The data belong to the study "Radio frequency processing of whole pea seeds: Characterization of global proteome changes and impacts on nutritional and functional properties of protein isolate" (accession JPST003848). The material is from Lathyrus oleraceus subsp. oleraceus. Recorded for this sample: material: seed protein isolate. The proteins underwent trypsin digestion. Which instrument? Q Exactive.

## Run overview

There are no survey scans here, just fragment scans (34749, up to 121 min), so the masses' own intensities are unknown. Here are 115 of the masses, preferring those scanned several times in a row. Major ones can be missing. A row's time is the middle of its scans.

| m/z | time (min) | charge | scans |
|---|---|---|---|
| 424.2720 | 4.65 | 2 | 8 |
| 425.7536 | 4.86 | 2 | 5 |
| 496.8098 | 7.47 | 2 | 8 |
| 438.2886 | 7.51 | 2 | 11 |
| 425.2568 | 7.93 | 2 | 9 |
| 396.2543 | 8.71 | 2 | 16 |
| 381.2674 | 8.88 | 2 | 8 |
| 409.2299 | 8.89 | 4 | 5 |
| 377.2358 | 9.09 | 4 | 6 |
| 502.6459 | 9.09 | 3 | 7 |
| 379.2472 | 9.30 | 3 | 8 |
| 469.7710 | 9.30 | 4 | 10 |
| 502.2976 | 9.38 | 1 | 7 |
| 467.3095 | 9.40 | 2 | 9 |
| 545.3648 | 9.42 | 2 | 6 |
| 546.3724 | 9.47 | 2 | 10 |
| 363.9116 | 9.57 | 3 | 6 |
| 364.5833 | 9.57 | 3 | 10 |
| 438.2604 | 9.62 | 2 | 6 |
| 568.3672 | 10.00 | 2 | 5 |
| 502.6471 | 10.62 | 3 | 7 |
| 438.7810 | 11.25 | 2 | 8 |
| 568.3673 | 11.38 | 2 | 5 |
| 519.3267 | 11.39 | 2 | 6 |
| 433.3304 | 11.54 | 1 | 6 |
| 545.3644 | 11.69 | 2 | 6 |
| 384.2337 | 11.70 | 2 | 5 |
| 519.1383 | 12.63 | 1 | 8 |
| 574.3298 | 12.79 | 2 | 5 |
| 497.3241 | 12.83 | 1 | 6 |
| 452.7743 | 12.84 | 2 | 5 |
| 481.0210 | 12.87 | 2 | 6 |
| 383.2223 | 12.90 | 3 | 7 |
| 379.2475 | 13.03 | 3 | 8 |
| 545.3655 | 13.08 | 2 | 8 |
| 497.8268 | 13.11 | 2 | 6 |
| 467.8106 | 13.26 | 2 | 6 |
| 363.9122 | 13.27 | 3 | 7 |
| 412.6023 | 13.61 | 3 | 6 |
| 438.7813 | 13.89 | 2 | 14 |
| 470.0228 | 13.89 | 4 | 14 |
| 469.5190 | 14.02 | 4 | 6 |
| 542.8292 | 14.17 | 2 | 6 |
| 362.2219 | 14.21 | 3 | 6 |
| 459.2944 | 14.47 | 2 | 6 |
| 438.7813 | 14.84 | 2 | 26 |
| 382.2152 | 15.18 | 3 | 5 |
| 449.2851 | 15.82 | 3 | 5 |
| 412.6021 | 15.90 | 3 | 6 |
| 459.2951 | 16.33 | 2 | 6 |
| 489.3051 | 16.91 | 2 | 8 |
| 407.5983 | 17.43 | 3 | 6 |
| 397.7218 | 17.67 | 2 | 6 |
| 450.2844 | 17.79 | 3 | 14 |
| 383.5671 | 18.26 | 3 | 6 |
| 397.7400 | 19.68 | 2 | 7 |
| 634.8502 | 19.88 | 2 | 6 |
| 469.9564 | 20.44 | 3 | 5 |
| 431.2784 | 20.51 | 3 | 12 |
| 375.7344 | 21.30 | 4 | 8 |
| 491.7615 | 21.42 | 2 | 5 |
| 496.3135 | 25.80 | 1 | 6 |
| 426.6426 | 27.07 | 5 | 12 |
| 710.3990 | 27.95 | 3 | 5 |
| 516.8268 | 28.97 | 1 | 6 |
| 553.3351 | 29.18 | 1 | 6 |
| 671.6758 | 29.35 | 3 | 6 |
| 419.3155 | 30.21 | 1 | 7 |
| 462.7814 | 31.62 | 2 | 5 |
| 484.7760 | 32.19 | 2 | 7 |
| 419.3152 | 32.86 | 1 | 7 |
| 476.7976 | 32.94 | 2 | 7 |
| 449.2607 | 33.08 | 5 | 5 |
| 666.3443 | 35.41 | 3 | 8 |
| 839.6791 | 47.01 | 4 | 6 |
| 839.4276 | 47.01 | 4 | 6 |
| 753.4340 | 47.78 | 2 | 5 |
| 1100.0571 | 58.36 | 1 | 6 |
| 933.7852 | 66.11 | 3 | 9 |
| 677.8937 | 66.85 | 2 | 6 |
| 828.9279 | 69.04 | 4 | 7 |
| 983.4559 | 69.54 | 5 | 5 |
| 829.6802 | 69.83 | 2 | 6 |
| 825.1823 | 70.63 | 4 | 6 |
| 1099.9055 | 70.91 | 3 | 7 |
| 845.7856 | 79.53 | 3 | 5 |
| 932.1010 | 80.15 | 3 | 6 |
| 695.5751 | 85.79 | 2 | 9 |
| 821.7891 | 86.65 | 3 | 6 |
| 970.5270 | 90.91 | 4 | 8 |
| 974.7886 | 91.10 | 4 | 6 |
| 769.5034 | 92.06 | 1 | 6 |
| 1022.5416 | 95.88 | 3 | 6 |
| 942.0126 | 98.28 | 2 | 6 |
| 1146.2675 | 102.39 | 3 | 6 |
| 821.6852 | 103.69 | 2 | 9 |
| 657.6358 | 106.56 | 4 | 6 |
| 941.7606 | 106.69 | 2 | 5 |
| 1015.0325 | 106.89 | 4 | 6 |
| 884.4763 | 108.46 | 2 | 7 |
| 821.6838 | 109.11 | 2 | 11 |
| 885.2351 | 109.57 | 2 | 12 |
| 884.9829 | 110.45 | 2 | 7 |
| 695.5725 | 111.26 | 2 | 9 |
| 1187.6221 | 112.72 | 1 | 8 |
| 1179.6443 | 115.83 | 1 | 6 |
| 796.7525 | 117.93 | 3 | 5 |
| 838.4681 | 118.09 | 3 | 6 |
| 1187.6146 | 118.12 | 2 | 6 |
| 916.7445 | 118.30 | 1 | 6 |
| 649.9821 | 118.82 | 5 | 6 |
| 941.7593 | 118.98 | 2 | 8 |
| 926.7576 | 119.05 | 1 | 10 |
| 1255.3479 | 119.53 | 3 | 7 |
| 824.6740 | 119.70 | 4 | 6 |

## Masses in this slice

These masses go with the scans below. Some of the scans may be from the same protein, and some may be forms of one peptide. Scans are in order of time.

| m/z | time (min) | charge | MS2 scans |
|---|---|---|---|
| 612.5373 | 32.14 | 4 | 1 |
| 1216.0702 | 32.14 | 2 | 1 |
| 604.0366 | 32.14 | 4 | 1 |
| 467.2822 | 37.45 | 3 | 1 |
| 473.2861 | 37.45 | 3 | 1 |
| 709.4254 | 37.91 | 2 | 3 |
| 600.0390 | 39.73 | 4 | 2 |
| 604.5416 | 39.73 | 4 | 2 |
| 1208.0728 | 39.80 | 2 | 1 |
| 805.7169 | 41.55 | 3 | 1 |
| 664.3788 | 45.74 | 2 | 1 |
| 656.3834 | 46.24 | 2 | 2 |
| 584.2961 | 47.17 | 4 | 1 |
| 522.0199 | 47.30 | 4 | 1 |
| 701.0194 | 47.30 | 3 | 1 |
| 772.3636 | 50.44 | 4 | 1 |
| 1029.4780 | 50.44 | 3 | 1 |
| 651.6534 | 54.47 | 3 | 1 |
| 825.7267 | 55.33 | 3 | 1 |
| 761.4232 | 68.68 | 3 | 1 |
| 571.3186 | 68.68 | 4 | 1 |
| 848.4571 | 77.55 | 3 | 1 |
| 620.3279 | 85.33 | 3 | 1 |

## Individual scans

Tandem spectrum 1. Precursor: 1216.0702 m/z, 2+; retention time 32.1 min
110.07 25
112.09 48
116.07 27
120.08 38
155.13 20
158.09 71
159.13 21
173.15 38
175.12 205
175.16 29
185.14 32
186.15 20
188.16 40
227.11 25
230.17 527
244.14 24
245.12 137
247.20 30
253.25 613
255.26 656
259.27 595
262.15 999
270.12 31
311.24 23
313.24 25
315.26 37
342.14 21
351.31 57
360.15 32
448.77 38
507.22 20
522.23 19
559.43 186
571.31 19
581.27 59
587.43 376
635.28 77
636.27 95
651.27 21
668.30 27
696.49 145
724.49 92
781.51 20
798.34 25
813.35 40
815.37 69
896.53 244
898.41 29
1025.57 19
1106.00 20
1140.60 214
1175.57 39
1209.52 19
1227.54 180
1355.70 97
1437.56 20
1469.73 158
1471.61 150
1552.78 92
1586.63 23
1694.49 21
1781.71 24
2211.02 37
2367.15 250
Proposed peptide: [TMT6plex]-K[TMT6plex]HGDEDTNNM[Oxidation]FSGFDSR (99%)
Marked peaks: 262.15 (y2), 230.17 (whole tag), 587.43 (b1), 896.53 (b4), 1140.60 (b6), 175.12 (y1), 559.43 (a1), 1227.54 (y11-CH4SO), 1469.73 (b9), 1471.61 (y13-CH4SO), 696.49 (a2), 245.12 (y2-NH3), 1355.70 (b8), 724.49 (b2), 1552.78 (b10-CH4SO), 158.09 (y1-NH3), 815.37 (y7), 581.27 (y5), 112.09 (Imm-R-NH3), 120.08 (Imm-F), 360.15 (y3-NH3), 898.41 (y8-CH4SO), 668.30 (y6), 110.07 (Imm-H), 798.34 (y7-NH3), 244.14 (y2-H2O), 1586.63 (y14-CH4SO), 651.27 (y6-NH3), 507.22 (y4-NH3), 781.51 (b3), 1025.57 (b5)

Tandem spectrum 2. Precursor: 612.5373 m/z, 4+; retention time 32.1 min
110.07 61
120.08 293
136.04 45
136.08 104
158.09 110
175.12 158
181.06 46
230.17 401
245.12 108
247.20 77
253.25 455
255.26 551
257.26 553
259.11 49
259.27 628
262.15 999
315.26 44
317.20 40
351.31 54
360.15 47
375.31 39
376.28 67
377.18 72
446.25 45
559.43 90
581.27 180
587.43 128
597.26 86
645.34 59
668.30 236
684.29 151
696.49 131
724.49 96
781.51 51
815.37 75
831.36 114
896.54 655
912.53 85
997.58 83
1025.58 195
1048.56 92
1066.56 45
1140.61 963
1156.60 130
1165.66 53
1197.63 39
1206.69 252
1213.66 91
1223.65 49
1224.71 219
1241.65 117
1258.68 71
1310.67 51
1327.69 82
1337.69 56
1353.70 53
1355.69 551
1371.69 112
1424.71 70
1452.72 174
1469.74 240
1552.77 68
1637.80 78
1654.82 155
Proposed peptide: no reliable match

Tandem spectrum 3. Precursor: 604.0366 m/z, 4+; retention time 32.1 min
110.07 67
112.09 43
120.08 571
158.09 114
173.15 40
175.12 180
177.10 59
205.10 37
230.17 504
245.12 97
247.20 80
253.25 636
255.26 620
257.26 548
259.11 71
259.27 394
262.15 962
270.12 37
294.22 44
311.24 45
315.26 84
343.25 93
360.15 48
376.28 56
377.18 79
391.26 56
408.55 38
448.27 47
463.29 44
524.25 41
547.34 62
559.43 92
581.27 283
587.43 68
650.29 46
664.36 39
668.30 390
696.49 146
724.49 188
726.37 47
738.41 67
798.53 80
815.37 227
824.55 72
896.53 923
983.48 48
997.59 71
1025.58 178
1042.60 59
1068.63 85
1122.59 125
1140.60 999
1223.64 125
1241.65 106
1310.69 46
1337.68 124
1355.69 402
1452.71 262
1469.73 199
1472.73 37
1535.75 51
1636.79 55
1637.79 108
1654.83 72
Compared with scan 1, this peptide measures about 18.01 Da lighter. Shared peaks include that scan's b2, b4, b5, y1, y2, y5, y6 and y7. Shifted by that mass: that scan's b6 to 1122.59, b8 to 1337.68.
Proposed peptide: [TMT6plex]-K[TMT6plex]HGDED[Dehydrated]TNNM[Oxidation]FSGFDSR (50%); [TMT6plex]-K[TMT6plex]HGDEDT[Dehydrated]NNM[Oxidation]FSGFDSR (35%); something unlisted (15%)
Marked peaks for the leading candidate: 262.15 (y2), 896.53 (b4), 120.08 (Imm-F), 230.17 (whole tag), 668.30 (y6), 581.27 (y5), 815.37 (y7), 724.49 (b2), 175.12 (y1), 1025.58 (b5), 696.49 (a2), 1223.64 (b7), 1122.59 (b6), 1337.68 (b8), 158.09 (y1-NH3), 245.12 (y2-NH3), 559.43 (a1), 377.18 (y3), 997.59 (a5), 587.43 (b1), 177.10 (int. GF-CO), 391.26 (b3 2+), 360.15 (y3-NH3), 726.37 (b9 2+), 650.29 (y6-H2O), 294.22 (b1 2+), 112.09 (Imm-R-NH3), 524.25 (y4), 408.55 (b7 3+), 205.10 (int. GF)

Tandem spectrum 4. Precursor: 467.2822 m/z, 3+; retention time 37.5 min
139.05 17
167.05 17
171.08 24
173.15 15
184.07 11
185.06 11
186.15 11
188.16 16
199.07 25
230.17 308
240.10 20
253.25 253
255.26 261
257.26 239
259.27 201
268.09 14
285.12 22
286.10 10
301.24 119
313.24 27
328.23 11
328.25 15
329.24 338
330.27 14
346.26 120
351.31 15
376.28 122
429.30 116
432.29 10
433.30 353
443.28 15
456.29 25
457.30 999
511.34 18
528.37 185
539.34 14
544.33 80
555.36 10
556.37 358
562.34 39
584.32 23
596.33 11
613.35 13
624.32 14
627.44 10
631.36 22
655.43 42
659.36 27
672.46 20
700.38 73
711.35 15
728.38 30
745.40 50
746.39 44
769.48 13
Proposed peptide: [TMT6plex]-VQVVNS[Dehydrated]EGK[TMT6plex] (85%); something unlisted (15%)
Marked peaks: 457.30 (b2), 556.37 (b3), 433.30 (y2), 329.24 (b1), 230.17 (whole tag), 528.37 (a3), 376.28 (y1), 301.24 (a1), 429.30 (a2), 544.33 (y3-H2O), 745.40 (y5), 655.43 (b4), 562.34 (y3), 728.38 (y5-NH3), 199.07 (int. S[Dehydrated]E), 171.08 (int. S[Dehydrated]E-CO), 631.36 (y4), 539.34 (b3-NH3), 613.35 (y4-H2O), 769.48 (b5), 184.07 (int. NS[Dehydrated]), 627.44 (a4)

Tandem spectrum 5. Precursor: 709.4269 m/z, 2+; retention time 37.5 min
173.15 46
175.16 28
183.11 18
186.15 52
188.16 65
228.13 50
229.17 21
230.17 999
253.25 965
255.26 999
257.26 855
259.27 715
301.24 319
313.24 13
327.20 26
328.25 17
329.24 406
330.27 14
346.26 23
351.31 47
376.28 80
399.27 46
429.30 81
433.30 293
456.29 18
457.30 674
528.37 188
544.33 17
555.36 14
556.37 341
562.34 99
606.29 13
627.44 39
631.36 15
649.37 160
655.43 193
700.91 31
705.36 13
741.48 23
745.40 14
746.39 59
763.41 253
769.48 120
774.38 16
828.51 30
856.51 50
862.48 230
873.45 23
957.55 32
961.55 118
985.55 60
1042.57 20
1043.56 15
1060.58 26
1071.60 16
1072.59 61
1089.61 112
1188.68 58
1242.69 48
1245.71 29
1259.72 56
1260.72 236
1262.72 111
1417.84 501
Compared with scan 4, the neutral mass is about 18.01 Da heavier. Shared peaks include scan 4's b1, b2, b3, b4, b5, y1, y2 and y3. Shifted by that mass: that scan's y4 to 649.37, y5 to 763.41.
Proposed peptide: [TMT6plex]-VQVVNSEGK[TMT6plex] (99%)
Marked peaks: 230.17 (whole tag), 457.30 (b2), 1417.84 (precursor), 329.24 (b1), 556.37 (b3), 301.24 (a1), 433.30 (y2), 763.41 (y5), 862.48 (y6), 655.43 (b4), 528.37 (a3), 649.37 (y4), 769.48 (b5), 961.55 (y7), 1089.61 (y8), 562.34 (y3), 429.30 (a2), 376.28 (y1), 1072.59 (y8-NH3), 985.55 (b7), 746.39 (y5-NH3), 856.51 (b6), 627.44 (a4), 957.55 (a7), 700.91 (precursor-NH3 2+), 828.51 (a6), 327.20 (int. QVV), 741.48 (a5), 1042.57 (b8), 544.33 (y3-H2O), 1071.60 (y8-H2O), 631.36 (y4-H2O), 745.40 (y5-H2O)

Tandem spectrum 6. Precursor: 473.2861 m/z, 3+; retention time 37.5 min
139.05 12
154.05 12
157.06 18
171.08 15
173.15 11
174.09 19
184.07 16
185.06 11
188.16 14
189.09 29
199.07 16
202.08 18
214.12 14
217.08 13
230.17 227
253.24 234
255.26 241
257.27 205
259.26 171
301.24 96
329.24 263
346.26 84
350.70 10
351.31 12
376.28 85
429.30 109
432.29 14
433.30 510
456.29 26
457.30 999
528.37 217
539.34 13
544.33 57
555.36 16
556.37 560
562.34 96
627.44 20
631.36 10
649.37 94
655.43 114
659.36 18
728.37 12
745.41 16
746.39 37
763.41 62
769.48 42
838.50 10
Same neutral mass as scan 5, in a different charge state and at about the same time. The peaks in common include scan 5's b3, b4, b5, y1, y2, y3, y4 and y5.
Proposed peptide: [TMT6plex]-VQVVNSEGK[TMT6plex] (99%)
Marked peaks: 457.30 (b2), 556.37 (b3), 433.30 (y2), 329.24 (b1), 230.17 (whole tag), 528.37 (a3), 655.43 (b4), 429.30 (a2), 562.34 (y3), 301.24 (a1), 649.37 (y4), 376.28 (y1), 763.41 (y5), 544.33 (y3-H2O), 769.48 (b5), 746.39 (y5-NH3), 189.09 (int. SE-CO), 627.44 (a4), 174.09 (int. NS-CO), 202.08 (int. NS), 184.07 (int. NS-H2O), 745.41 (y5-H2O), 199.07 (int. SE-H2O), 214.12 (int. VN), 539.34 (b3-NH3), 217.08 (int. SE), 631.36 (y4-H2O), 838.50 (b6-H2O)

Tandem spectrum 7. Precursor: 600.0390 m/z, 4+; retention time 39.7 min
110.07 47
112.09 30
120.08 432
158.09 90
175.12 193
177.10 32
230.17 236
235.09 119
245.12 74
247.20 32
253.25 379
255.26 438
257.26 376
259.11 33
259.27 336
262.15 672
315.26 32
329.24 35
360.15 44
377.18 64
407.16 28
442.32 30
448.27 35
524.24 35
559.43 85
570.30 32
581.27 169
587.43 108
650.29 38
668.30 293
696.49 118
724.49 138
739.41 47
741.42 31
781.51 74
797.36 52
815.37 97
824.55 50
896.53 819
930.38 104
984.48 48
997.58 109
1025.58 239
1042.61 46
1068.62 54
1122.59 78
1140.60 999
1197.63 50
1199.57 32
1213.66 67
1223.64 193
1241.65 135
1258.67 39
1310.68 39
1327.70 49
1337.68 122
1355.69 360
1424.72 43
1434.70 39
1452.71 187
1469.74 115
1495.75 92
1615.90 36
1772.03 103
Proposed peptide: unknown

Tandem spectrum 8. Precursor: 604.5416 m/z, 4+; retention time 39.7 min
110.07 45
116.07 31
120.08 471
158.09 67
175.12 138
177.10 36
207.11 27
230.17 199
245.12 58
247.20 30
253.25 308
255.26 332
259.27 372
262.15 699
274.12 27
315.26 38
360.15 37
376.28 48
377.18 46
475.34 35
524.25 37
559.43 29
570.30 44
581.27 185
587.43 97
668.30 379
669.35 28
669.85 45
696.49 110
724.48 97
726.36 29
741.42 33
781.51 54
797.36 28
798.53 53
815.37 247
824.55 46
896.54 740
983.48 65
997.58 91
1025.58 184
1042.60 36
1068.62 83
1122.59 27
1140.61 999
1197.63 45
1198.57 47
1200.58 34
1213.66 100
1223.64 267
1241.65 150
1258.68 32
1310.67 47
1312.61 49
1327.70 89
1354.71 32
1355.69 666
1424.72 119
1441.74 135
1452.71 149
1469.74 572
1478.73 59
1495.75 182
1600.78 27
Compared with scan 1, this peptide measures about 15.99 Da lighter. The peaks in common include that scan's b6, b8, b9, y1, y2, y5, y6 and y7.
Proposed peptide: [TMT6plex]-K[TMT6plex]HGDEDTNNMFSGFDSR (99%)
Marked peaks: 1140.61 (b6), 896.54 (b4), 262.15 (y2), 1355.69 (b8), 1469.74 (b9), 120.08 (Imm-F), 668.30 (y6), 1223.64 (b7-H2O), 815.37 (y7), 230.17 (whole tag), 581.27 (y5), 1025.58 (b5), 1241.65 (b7), 1452.71 (b9-NH3), 175.12 (y1), 1441.74 (a9), 696.49 (a2), 1213.66 (a7), 724.48 (b2), 587.43 (b1), 997.58 (a5), 1327.70 (a8), 158.09 (y1-NH3), 245.12 (y2-NH3), 781.51 (b3), 377.18 (y3), 110.07 (Imm-H), 669.85 (b8-H2O 2+ iso1), 524.25 (y4), 360.15 (y3-NH3), 726.36 (b9-H2O 2+), 559.43 (a1), 669.35 (b8-H2O 2+), 797.36 (y7-H2O), 1600.78 (b10), 1122.59 (b6-H2O)

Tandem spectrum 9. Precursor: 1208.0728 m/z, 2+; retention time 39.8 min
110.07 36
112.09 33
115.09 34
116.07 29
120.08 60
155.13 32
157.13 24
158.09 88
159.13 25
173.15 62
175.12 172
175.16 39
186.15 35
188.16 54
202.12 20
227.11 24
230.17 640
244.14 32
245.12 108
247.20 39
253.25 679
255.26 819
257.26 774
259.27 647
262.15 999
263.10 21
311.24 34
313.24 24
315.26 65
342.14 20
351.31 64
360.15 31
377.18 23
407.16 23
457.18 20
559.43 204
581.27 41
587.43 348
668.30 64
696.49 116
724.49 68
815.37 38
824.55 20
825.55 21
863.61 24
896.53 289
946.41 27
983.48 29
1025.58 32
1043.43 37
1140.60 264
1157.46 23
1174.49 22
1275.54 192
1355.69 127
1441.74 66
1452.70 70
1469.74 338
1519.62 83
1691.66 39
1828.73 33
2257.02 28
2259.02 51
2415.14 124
The same neutral mass as scan 8, at another charge and at about the same time. The peaks in common include scan 8's b8, b9, y1, y2, y3, y5, y6 and y7.
Proposed peptide: [TMT6plex]-K[TMT6plex]HGDEDTNNMFSGFDSR (99%)
Marked peaks: 262.15 (y2), 230.17 (whole tag), 587.43 (b1), 1469.74 (b9), 896.53 (b4), 1140.60 (b6), 559.43 (a1), 1275.54 (y11), 175.12 (y1), 1355.69 (b8), 2415.14 (precursor), 696.49 (a2), 245.12 (y2-NH3), 158.09 (y1-NH3), 1519.62 (y13), 1452.70 (b9-NH3), 724.49 (b2), 1441.74 (a9), 668.30 (y6), 120.08 (Imm-F), 581.27 (y5), 1691.66 (y15), 815.37 (y7), 1043.43 (y9-NH3), 110.07 (Imm-H), 112.09 (Imm-R-NH3), 1828.73 (y16), 244.14 (y2-H2O), 1025.58 (b5), 360.15 (y3-NH3), 946.41 (y8), 377.18 (y3), 407.16 (int. SGFD), 1157.46 (y10-NH3), 1174.49 (y10), 263.10 (int. FD)

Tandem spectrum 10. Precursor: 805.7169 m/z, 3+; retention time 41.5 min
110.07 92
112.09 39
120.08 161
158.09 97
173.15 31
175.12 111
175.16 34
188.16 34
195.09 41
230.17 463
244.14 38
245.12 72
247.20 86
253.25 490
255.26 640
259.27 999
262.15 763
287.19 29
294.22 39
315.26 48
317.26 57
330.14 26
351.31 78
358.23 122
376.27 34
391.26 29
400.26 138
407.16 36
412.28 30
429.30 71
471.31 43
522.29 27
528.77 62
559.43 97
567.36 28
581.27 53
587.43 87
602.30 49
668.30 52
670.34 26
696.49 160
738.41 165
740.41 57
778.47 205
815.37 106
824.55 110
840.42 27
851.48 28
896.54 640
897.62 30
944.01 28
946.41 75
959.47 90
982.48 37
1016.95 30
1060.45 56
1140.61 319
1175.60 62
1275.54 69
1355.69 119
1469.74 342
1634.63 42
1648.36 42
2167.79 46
The same neutral mass as scan 9, at another charge, but 2 min later. Shared peaks include scan 9's b9, y1, y2, y5, y6, y7, y8 and y11.
Proposed peptide: [TMT6plex]-K[TMT6plex]HGDEDTNNMFSGFDSR (99%)
Marked peaks: 262.15 (y2), 896.54 (b4), 230.17 (whole tag), 1469.74 (b9), 1140.61 (b6), 120.08 (Imm-F), 696.49 (a2), 1355.69 (b8), 175.12 (y1), 815.37 (y7), 158.09 (y1-NH3), 559.43 (a1), 110.07 (Imm-H), 587.43 (b1), 946.41 (y8), 245.12 (y2-NH3), 1275.54 (y11), 1060.45 (y9), 581.27 (y5), 668.30 (y6), 1634.63 (y14), 195.09 (int. HG), 294.22 (b1 2+), 112.09 (Imm-R-NH3), 244.14 (y2-H2O), 407.16 (int. SGFD), 391.26 (b3 2+), 330.14 (int. TNN)

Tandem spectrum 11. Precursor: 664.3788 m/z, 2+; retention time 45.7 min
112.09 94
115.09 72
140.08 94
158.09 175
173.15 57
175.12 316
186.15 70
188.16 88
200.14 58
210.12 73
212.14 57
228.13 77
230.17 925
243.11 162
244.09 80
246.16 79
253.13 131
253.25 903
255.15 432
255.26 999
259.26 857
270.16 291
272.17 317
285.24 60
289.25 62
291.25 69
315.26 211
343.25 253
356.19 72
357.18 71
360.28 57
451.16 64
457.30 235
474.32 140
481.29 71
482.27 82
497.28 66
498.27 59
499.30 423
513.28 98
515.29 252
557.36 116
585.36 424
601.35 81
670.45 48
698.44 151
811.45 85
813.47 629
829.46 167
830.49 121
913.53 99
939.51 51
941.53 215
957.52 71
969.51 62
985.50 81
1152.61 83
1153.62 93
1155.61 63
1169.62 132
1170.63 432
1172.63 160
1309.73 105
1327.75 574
Proposed peptide: no peptide assigned

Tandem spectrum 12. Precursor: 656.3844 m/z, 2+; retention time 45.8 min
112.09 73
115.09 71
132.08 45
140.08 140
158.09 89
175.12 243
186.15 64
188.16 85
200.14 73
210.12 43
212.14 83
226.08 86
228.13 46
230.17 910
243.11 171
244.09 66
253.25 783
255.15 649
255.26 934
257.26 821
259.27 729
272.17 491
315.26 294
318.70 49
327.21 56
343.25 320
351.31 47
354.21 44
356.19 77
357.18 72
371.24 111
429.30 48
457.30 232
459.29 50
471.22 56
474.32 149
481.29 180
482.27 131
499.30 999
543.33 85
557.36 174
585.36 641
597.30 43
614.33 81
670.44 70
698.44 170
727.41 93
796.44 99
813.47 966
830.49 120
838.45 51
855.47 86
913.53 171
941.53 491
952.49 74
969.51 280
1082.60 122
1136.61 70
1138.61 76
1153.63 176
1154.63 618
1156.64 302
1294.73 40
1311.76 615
Proposed peptide: [TMT6plex]-LNQLDQVPR (99%)
Marked peaks: 499.30 (y4), 813.47 (b5), 230.17 (whole tag), 255.15 (y2-NH3), 585.36 (b3), 1311.76 (precursor), 272.17 (y2), 941.53 (b6), 343.25 (b1), 315.26 (a1), 969.51 (y8), 175.12 (y1), 457.30 (b2), 481.29 (y4-H2O), 557.36 (a3), 243.11 (int. NQ), 913.53 (a6), 698.44 (b4), 482.27 (y4-NH3), 371.24 (y3), 796.44 (b5-NH3), 727.41 (y6), 158.09 (y1-NH3), 855.47 (y7), 614.33 (y5), 356.19 (int. NQL), 952.49 (y8-NH3), 112.09 (Imm-R-NH3), 200.14 (int. QV-CO), 357.18 (int. QLD), 670.44 (a4), 244.09 (int. DQ), 471.22 (int. NQLD), 838.45 (y7-NH3), 429.30 (a2), 228.13 (int. QV), 354.21 (y3-NH3), 597.30 (y5-NH3)

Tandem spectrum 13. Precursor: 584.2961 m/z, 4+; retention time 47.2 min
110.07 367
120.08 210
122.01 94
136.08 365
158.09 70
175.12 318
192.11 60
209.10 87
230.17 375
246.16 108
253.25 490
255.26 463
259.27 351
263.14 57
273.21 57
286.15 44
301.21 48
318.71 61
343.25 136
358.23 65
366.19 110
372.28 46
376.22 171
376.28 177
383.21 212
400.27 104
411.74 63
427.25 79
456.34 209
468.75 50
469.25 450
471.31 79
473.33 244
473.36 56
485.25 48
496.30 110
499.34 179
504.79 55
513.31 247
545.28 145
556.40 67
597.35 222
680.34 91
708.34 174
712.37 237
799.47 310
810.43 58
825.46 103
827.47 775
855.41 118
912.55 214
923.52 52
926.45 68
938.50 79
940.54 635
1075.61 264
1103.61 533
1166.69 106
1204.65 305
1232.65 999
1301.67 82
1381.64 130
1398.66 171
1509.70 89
Proposed peptide: [+229.1629]-RQPSELYEC[+45.9877]QLDTIHAR (90%)
Marked peaks: 1232.65 (b8), 940.54 (b6), 1103.61 (b7), 230.17 (whole tag), 110.07 (Imm-H), 136.08 (Imm-Y), 175.12 (y1), 1204.65 (a8), 1075.61 (a7), 712.37 (y6), 597.35 (y5), 912.55 (a6), 383.21 (y3), 1381.64 (b9), 366.19 (y3-NH3), 496.30 (y4), 246.16 (y2), 825.46 (y7), 1509.70 (b10), 209.10 (int. HA), 158.09 (y1-NH3), 192.11 (y3 2+), 810.43 (b5-NH3), 923.52 (b6-NH3), 468.75 (y8-NH3 2+)

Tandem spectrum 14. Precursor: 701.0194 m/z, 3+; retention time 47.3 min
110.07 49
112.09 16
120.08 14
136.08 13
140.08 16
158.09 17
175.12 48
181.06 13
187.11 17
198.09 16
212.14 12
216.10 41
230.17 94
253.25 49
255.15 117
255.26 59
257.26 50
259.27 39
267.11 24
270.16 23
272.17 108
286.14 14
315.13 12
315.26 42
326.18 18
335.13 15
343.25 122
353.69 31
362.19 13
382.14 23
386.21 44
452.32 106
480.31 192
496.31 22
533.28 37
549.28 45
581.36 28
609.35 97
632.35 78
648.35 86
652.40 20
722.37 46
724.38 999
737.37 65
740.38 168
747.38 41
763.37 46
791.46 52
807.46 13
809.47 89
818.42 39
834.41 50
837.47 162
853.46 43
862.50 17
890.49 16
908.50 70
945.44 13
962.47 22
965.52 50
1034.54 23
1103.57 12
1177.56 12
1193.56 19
Proposed peptide: no reliable match

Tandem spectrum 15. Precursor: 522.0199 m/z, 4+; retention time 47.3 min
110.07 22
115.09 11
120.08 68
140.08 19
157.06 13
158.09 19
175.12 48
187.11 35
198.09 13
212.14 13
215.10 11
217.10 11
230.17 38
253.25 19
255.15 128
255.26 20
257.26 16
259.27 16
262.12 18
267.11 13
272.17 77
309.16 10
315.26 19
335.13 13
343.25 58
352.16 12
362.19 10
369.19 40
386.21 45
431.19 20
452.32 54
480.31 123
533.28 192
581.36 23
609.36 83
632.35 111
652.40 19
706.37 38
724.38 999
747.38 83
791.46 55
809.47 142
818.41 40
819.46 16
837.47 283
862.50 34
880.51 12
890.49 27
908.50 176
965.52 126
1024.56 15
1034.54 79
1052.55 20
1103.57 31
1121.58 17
Proposed peptide: [TMT6plex]-LHEDLAGSSQADVFNPR (99%)
Marked peaks: 724.38 (b4), 837.47 (b5), 533.28 (y4), 908.50 (b6), 809.47 (a5), 255.15 (y2-NH3), 965.52 (b7), 480.31 (b2), 632.35 (y5), 609.36 (b3), 747.38 (y6), 1034.54 (b8-H2O), 272.17 (y2), 120.08 (Imm-F), 343.25 (b1), 452.32 (a2), 175.12 (y1), 386.21 (y3), 369.19 (y3-NH3), 818.41 (y7), 706.37 (b4-H2O), 230.17 (whole tag), 187.11 (int. DV-CO), 890.49 (b6-H2O), 581.36 (a3), 1052.55 (b8), 315.26 (a1), 158.09 (y1-NH3), 262.12 (int. FN), 1121.58 (b9-H2O), 819.46 (b5-H2O), 1024.56 (a8), 267.11 (int. HE), 880.51 (a6), 215.10 (int. DV)

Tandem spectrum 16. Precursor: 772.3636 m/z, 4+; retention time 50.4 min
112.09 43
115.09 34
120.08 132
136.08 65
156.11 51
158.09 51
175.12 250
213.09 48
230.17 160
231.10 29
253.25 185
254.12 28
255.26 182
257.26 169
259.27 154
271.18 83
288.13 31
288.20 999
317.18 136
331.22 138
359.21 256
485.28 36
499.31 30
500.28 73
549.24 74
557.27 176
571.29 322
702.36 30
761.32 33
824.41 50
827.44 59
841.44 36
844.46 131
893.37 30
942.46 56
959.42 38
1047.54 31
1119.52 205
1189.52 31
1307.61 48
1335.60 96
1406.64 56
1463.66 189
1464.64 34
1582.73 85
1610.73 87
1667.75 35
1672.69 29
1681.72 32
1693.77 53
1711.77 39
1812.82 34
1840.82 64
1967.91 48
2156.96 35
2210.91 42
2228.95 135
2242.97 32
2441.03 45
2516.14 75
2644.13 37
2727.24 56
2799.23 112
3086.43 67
Proposed peptide: [TMT6plex]-EPDNRYDSEAGFTETWDSTRPDLR (99%)
Marked peaks: 288.20 (y2), 571.29 (b3), 359.21 (b1), 175.12 (y1), 1119.52 (b7), 1463.66 (b11), 230.17 (whole tag), 331.22 (a1), 120.08 (Imm-F), 844.46 (y7), 2799.23 (b22), 1335.60 (b9), 1610.73 (b12), 1582.73 (a12), 271.18 (y2-NH3), 2516.14 (y21), 549.24 (int. DNRY), 500.28 (y4), 3086.43 (precursor), 136.08 (Imm-Y), 1840.82 (b14), 827.44 (y7-NH3), 1406.64 (b10), 942.46 (y8-NH3), 1693.77 (b13-H2O), 158.09 (y1-NH3), 824.41 (b5-NH3), 213.09 (int. PD), 1967.91 (y17), 1307.61 (a9), 112.09 (Imm-R-NH3), 1711.77 (b13), 841.44 (b5), 1812.82 (a14), 761.32 (int. PDNRYD), 2242.97 (b17), 288.13 (int. TW), 231.10 (int. TE)

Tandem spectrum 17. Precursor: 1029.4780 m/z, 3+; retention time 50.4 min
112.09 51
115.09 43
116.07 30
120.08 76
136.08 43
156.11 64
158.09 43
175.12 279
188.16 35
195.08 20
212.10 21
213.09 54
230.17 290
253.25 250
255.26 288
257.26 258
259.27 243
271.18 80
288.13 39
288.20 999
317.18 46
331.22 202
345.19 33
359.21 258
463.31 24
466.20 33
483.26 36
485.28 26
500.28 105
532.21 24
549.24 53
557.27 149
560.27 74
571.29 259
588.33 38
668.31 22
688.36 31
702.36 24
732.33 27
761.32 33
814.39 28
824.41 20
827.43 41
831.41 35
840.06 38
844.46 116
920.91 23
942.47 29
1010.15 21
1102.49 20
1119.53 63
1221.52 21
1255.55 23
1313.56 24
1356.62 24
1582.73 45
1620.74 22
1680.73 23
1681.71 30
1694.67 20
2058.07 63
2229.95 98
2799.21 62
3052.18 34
The same neutral mass as scan 16, at another charge and at about the same time. Shared peaks include scan 16's b1, b3, b7, b22, y1, y2, y4 and y7.
Proposed peptide: [TMT6plex]-EPDNRYDSEAGFTETWDSTRPDLR (90%)
Marked peaks: 288.20 (y2), 230.17 (whole tag), 175.12 (y1), 571.29 (b3), 359.21 (b1), 331.22 (a1), 844.46 (y7), 500.28 (y4), 271.18 (y2-NH3), 120.08 (Imm-F), 560.27 (b7 2+), 1119.53 (b7), 2799.21 (b22), 213.09 (int. PD), 549.24 (int. DNRY), 112.09 (Imm-R-NH3), 136.08 (Imm-Y), 158.09 (y1-NH3), 827.43 (y7-NH3), 288.13 (int. TW), 483.26 (y4-NH3), 761.32 (int. PDNRYD), 345.19 (int. STR), 942.47 (y8-NH3), 732.33 (b11 2+), 920.91 (b14 2+), 668.31 (b9 2+), 824.41 (b5-NH3)

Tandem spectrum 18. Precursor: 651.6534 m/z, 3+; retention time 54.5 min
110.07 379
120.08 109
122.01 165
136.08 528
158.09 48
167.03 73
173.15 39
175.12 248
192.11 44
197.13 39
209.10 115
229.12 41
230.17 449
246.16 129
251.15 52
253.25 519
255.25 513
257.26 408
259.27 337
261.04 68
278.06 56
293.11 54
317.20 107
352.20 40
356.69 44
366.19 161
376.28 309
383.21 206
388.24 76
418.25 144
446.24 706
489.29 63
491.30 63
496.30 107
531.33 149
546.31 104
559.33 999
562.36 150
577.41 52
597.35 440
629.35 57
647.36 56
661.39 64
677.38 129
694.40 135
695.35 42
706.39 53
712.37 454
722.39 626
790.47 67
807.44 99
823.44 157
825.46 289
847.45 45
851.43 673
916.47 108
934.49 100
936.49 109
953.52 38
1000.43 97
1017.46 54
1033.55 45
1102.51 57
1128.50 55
Compared with scan 13, the neutral mass is about 381.22 Da lighter. The peaks in common include scan 13's y1, y2, y3, y3 2+, y4, y5, y6 and y7. Moved by the same mass: scan 13's b6 to 559.33 (b3 here), b7 to 722.39 (b4 here), b8 to 851.43 (b5 here), b9 to 1000.43 (b6 here), b10 to 1128.50 (b7 here).
Proposed peptide: [+229.1629]-SELYEC[+45.9877]QLDTIHAR (90%)
Marked peaks: 559.33 (b3), 446.24 (b2), 851.43 (b5), 722.39 (b4), 136.08 (Imm-Y), 712.37 (y6), 230.17 (whole tag), 597.35 (y5), 110.07 (Imm-H), 825.46 (y7), 175.12 (y1), 383.21 (y3), 366.19 (y3-NH3), 823.44 (a5), 531.33 (a3), 418.25 (a2), 694.40 (a4), 246.16 (y2), 209.10 (int. HA), 936.49 (y8-NH3), 317.20 (b1), 496.30 (y4), 807.44 (y7-H2O), 1000.43 (b6), 1102.51 (y9), 278.06 (int. C[+45.9877]Q), 1128.50 (b7), 293.11 (int. YE), 251.15 (int. IH), 158.09 (y1-NH3), 192.11 (y3 2+), 356.69 (y6 2+), 695.35 (y6-NH3), 352.20 (int. TIH), 953.52 (y8)

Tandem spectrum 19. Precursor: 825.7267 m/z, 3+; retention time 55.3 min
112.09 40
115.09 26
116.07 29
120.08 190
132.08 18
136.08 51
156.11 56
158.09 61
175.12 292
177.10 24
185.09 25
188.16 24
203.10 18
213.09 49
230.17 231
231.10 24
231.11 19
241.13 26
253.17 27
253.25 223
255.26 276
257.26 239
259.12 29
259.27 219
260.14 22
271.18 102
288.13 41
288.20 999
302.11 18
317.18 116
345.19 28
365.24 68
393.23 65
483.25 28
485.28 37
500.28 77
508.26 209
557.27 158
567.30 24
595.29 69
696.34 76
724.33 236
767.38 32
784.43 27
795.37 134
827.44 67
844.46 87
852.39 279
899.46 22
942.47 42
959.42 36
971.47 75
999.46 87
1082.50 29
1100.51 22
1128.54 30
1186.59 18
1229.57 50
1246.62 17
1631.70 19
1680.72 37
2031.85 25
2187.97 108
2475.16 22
Compared with scan 17, this peptide measures about 611.25 Da lighter. Recurring here: scan 17's y1, y2, y4 and y7. Shifted by that mass: that scan's b7 to 508.26 (b2 here), b22 to 2187.97 (b17 here).
Proposed peptide: [TMT6plex]-YDSEAGFTETWDSTRPDLR (99%)
Marked peaks: 288.20 (y2), 175.12 (y1), 852.39 (b6), 724.33 (b4), 230.17 (whole tag), 508.26 (b2), 120.08 (Imm-F), 795.37 (b5), 2187.97 (b17), 271.18 (y2-NH3), 844.46 (y7), 999.46 (b7), 500.28 (y4), 696.34 (a4), 971.47 (a7), 595.29 (b3), 365.24 (a1), 827.44 (y7-NH3), 393.23 (b1), 158.09 (y1-NH3), 136.08 (Imm-Y), 213.09 (int. PD), 942.47 (y8-NH3), 288.13 (int. TW), 112.09 (Imm-R-NH3), 767.38 (a5), 1128.54 (y9-NH3), 1082.50 (b8-H2O), 483.25 (y4-NH3), 345.19 (int. STR), 185.09 (int. PD-CO), 231.10 (int. TE), 567.30 (a3), 2475.16 (precursor), 1100.51 (b8), 260.14 (int. TW-CO), 1631.70 (b12), 302.11 (int. WD), 203.10 (int. TE-CO), 1246.62 (y10)

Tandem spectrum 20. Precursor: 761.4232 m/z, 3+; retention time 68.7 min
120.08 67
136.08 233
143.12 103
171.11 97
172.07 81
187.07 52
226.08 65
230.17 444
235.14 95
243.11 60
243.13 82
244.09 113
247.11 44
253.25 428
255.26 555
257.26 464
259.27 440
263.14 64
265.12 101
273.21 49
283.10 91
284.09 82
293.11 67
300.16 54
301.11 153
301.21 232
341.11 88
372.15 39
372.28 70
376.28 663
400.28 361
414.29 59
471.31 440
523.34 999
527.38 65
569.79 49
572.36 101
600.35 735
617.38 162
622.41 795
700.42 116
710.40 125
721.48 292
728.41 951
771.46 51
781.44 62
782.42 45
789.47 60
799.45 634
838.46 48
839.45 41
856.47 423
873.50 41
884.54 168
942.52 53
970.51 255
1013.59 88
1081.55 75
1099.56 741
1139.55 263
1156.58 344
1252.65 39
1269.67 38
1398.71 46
Proposed peptide: [TMT6plex]-AVAEQAGNEGLEYVVFK[TMT6plex] (99%)
Marked peaks: 523.34 (y2), 728.41 (b5), 622.41 (y3), 1099.56 (b9), 600.35 (b4), 376.28 (y1), 799.45 (b6), 230.17 (whole tag), 471.31 (b3), 856.47 (b7), 400.28 (b2), 1156.58 (b10), 721.48 (y4), 1139.55 (b10-NH3), 970.51 (b8), 136.08 (Imm-Y), 301.21 (b1), 884.54 (y5), 301.11 (int. GNE), 710.40 (b5-H2O), 700.42 (a5), 244.09 (int. NE), 143.12 (int. VA-CO), 265.12 (int. EY-CO), 572.36 (a4), 171.11 (int. VA), 235.14 (int. YV-CO), 283.10 (int. GNE-H2O), 1013.59 (y6), 243.13 (int. LE), 172.07 (int. GN), 1081.55 (b9-H2O), 372.28 (a2), 293.11 (int. EY), 120.08 (Imm-F), 226.08 (int. NE-H2O), 263.14 (int. YV), 781.44 (b6-H2O), 243.11 (int. AGN), 300.16 (int. VAE), 942.52 (a8), 187.07 (int. EG), 771.46 (a6), 273.21 (a1), 838.46 (b7-H2O), 1398.71 (b12), 782.42 (b6-NH3), 839.45 (b7-NH3), 372.15 (int. AGNE), 1269.67 (b11)

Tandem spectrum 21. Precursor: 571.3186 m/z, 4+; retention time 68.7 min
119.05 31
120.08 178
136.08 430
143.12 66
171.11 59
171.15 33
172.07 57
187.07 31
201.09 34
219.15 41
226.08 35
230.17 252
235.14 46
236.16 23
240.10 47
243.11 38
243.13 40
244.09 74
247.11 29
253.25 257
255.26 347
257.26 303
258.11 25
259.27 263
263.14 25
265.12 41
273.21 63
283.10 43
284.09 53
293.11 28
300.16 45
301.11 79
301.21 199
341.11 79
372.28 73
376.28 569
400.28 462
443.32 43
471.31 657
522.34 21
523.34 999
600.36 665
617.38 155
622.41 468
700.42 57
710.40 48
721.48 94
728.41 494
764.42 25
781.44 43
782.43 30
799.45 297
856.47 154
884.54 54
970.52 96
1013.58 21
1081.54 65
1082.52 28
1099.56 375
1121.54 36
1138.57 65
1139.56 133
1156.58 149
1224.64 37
The same neutral mass as scan 20, at another charge and at about the same time. Shared peaks include that scan's b9, b10, y1, y2, y3, y4, y5 and y6.
Proposed peptide: [TMT6plex]-AVAEQAGNEGLEYVVFK[TMT6plex] (99%)
Marked peaks: 523.34 (y2), 600.36 (b4), 471.31 (b3), 376.28 (y1), 728.41 (b5), 622.41 (y3), 400.28 (b2), 136.08 (Imm-Y), 1099.56 (b9), 799.45 (b6), 230.17 (whole tag), 301.21 (b1), 120.08 (Imm-F), 856.47 (b7), 1156.58 (b10), 1139.56 (b10-NH3), 970.52 (b8), 721.48 (y4), 301.11 (int. GNE), 244.09 (int. NE), 372.28 (a2), 143.12 (int. VA-CO), 1138.57 (b10-H2O), 273.21 (a1), 171.11 (int. VA), 172.07 (int. GN), 700.42 (a5), 884.54 (y5), 710.40 (b5-H2O), 240.10 (int. EQ-H2O), 235.14 (int. YV-CO), 300.16 (int. VAE), 283.10 (int. GNE-H2O), 781.44 (b6-H2O), 443.32 (a3), 265.12 (int. EY-CO), 243.13 (int. LE), 243.11 (int. AGN), 226.08 (int. NE-H2O), 201.09 (int. AE), 187.07 (int. EG), 782.43 (b6-NH3), 293.11 (int. EY), 1082.52 (b9-NH3), 258.11 (int. EQ), 263.14 (int. YV), 1013.58 (y6)

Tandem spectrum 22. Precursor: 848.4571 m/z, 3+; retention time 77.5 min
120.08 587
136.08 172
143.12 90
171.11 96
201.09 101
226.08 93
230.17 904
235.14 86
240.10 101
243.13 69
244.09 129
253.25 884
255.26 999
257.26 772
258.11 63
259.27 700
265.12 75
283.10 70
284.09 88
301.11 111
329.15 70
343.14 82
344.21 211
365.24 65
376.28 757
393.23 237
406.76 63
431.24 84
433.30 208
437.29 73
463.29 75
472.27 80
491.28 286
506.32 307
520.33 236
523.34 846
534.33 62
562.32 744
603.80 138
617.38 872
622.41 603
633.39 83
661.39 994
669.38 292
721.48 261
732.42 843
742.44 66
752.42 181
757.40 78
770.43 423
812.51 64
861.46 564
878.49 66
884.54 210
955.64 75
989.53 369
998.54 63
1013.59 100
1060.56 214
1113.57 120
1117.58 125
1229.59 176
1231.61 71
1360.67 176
Relative to scan 20, this peptide measures about 261.10 Da heavier. Recurring here: scan 20's y1, y2, y3, y4, y5 and y6. Moved by the same mass: that scan's b1 to 562.32 (b3 here), b2 to 661.39 (b4 here), b3 to 732.42 (b5 here), b4 to 861.46 (b6 here), b5 to 989.53 (b7 here).
Proposed peptide: [TMT6plex]-NFAVAEQAGNEGLEYVVFK[TMT6plex] (99%)
Marked peaks: 661.39 (b4), 230.17 (whole tag), 523.34 (y2), 732.42 (b5), 376.28 (y1), 562.32 (b3), 622.41 (y3), 120.08 (Imm-F), 861.46 (b6), 989.53 (b7), 506.32 (y2-NH3), 491.28 (b2), 721.48 (y4), 1060.56 (b8), 344.21 (b1), 884.54 (y5), 1360.67 (b11), 136.08 (Imm-Y), 244.09 (int. NE), 1117.58 (b9), 301.11 (int. GNE), 240.10 (int. EQ-H2O), 201.09 (int. AE), 1013.59 (y6), 171.11 (int. AV), 226.08 (int. NE-H2O), 143.12 (int. AV-CO), 633.39 (a4), 463.29 (a2), 329.15 (int. AEQ), 283.10 (int. GNE-H2O), 243.13 (int. LE), 258.11 (int. EQ), 534.33 (a3)

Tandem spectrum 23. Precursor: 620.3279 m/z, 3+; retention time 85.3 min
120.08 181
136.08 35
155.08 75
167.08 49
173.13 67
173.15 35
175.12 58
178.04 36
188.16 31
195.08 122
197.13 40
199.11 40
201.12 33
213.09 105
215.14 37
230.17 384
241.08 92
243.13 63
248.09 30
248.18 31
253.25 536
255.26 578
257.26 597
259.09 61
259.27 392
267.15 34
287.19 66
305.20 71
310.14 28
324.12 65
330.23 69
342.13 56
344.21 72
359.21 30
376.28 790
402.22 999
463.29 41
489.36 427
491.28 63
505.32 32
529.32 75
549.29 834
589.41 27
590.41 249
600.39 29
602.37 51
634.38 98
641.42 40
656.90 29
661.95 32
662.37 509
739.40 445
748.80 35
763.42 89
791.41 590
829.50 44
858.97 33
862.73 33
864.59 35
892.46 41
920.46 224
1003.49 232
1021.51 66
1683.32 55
Proposed peptide: [+229.1629]-GN[+0.9840]FLEETVC[+45.9877]TLK[+229.1629] (90%)
Marked peaks: 402.22 (b2), 549.29 (b3), 376.28 (y1), 791.41 (b5), 662.37 (b4), 739.40 (y4), 489.36 (y2), 230.17 (whole tag), 590.41 (y3), 1003.49 (b7-H2O), 920.46 (b6), 120.08 (Imm-F), 634.38 (a4), 241.08 (int. EE-H2O), 763.42 (a5), 173.13 (int. TV-CO), 287.19 (b1), 1021.51 (b7), 243.13 (int. LE), 259.09 (int. EE), 892.46 (a6), 197.13 (int. TL-H2O), 215.14 (int. TL), 201.12 (int. TV)

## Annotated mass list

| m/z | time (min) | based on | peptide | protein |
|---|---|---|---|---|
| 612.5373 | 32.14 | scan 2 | unknown | - |
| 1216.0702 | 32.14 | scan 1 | [TMT6plex]-K[TMT6plex]HGDEDTNNM[Oxidation]FSGFDSR | Cupin type-1 domain-containing protein (A0A9D4XTC5) |
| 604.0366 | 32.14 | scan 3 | [TMT6plex]-K[TMT6plex]HGDED[Dehydrated]TNNM[Oxidation]FSGFDSR (site uncertain) | Cupin type-1 domain-containing protein (A0A9D4XTC5) |
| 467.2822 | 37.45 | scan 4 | [TMT6plex]-VQVVNS[Dehydrated]EGK[TMT6plex] | Cupin type-1 domain-containing protein (A0A9D4XTC5) |
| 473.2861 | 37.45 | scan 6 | [TMT6plex]-VQVVNSEGK[TMT6plex] | Cupin type-1 domain-containing protein (A0A9D4XTC5) |
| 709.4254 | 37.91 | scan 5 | [TMT6plex]-VQVVNSEGK[TMT6plex] | Cupin type-1 domain-containing protein (A0A9D4XTC5) |
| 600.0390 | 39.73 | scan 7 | unknown | - |
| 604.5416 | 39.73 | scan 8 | [TMT6plex]-K[TMT6plex]HGDEDTNNMFSGFDSR | Cupin type-1 domain-containing protein (A0A9D4XTC5) |
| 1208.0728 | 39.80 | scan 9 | [TMT6plex]-K[TMT6plex]HGDEDTNNMFSGFDSR | Cupin type-1 domain-containing protein (A0A9D4XTC5) |
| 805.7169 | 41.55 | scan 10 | [TMT6plex]-K[TMT6plex]HGDEDTNNMFSGFDSR | Cupin type-1 domain-containing protein (A0A9D4XTC5) |
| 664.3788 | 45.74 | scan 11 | unknown | - |
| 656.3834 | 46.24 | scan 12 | [TMT6plex]-LNQLDQVPR | Cupin type-1 domain-containing protein (A0A9D4XTC5) |
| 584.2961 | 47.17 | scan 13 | [+229.1629]-RQPSELYEC[+45.9877]QLDTIHAR | Cupin type-1 domain-containing protein (A0A9D4XTC5) |
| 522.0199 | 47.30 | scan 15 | [TMT6plex]-LHEDLAGSSQADVFNPR | Cupin type-1 domain-containing protein (A0A9D4XTC5) |
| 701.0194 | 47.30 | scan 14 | unknown | - |
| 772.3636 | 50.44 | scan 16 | [TMT6plex]-EPDNRYDSEAGFTETWDSTRPDLR | Cupin type-1 domain-containing protein (A0A9D4XTC5) |
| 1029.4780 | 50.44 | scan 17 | [TMT6plex]-EPDNRYDSEAGFTETWDSTRPDLR | Cupin type-1 domain-containing protein (A0A9D4XTC5) |
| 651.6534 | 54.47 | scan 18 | [+229.1629]-SELYEC[+45.9877]QLDTIHAR | Cupin type-1 domain-containing protein (A0A9D4XTC5) |
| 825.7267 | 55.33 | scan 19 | [TMT6plex]-YDSEAGFTETWDSTRPDLR | Cupin type-1 domain-containing protein (A0A9D4XTC5) |
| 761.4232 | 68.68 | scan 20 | [TMT6plex]-AVAEQAGNEGLEYVVFK[TMT6plex] | Cupin type-1 domain-containing protein (A0A9D4XTC5) |
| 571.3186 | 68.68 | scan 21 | [TMT6plex]-AVAEQAGNEGLEYVVFK[TMT6plex] | Cupin type-1 domain-containing protein (A0A9D4XTC5) |
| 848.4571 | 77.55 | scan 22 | [TMT6plex]-NFAVAEQAGNEGLEYVVFK[TMT6plex] | Cupin type-1 domain-containing protein (A0A9D4XTC5) |
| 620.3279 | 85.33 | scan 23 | [+229.1629]-GN[+0.9840]FLEETVC[+45.9877]TLK[+229.1629] | Cupin type-1 domain-containing protein (A0A9D4XTC5) |

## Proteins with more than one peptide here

- Scans 1, 3, 4, 5, 6, 8, 9, 10, 12, 13, 15, 16, 17, 18, 19, 20, 21, 22 and 23: 11 peptides of Cupin type-1 domain-containing protein (KIW84_032049, A0A9D4XTC5). These scans cover residues 29-69, 177-185, 205-221, 377-405, 459-467 and 485-503 of its 566 residues.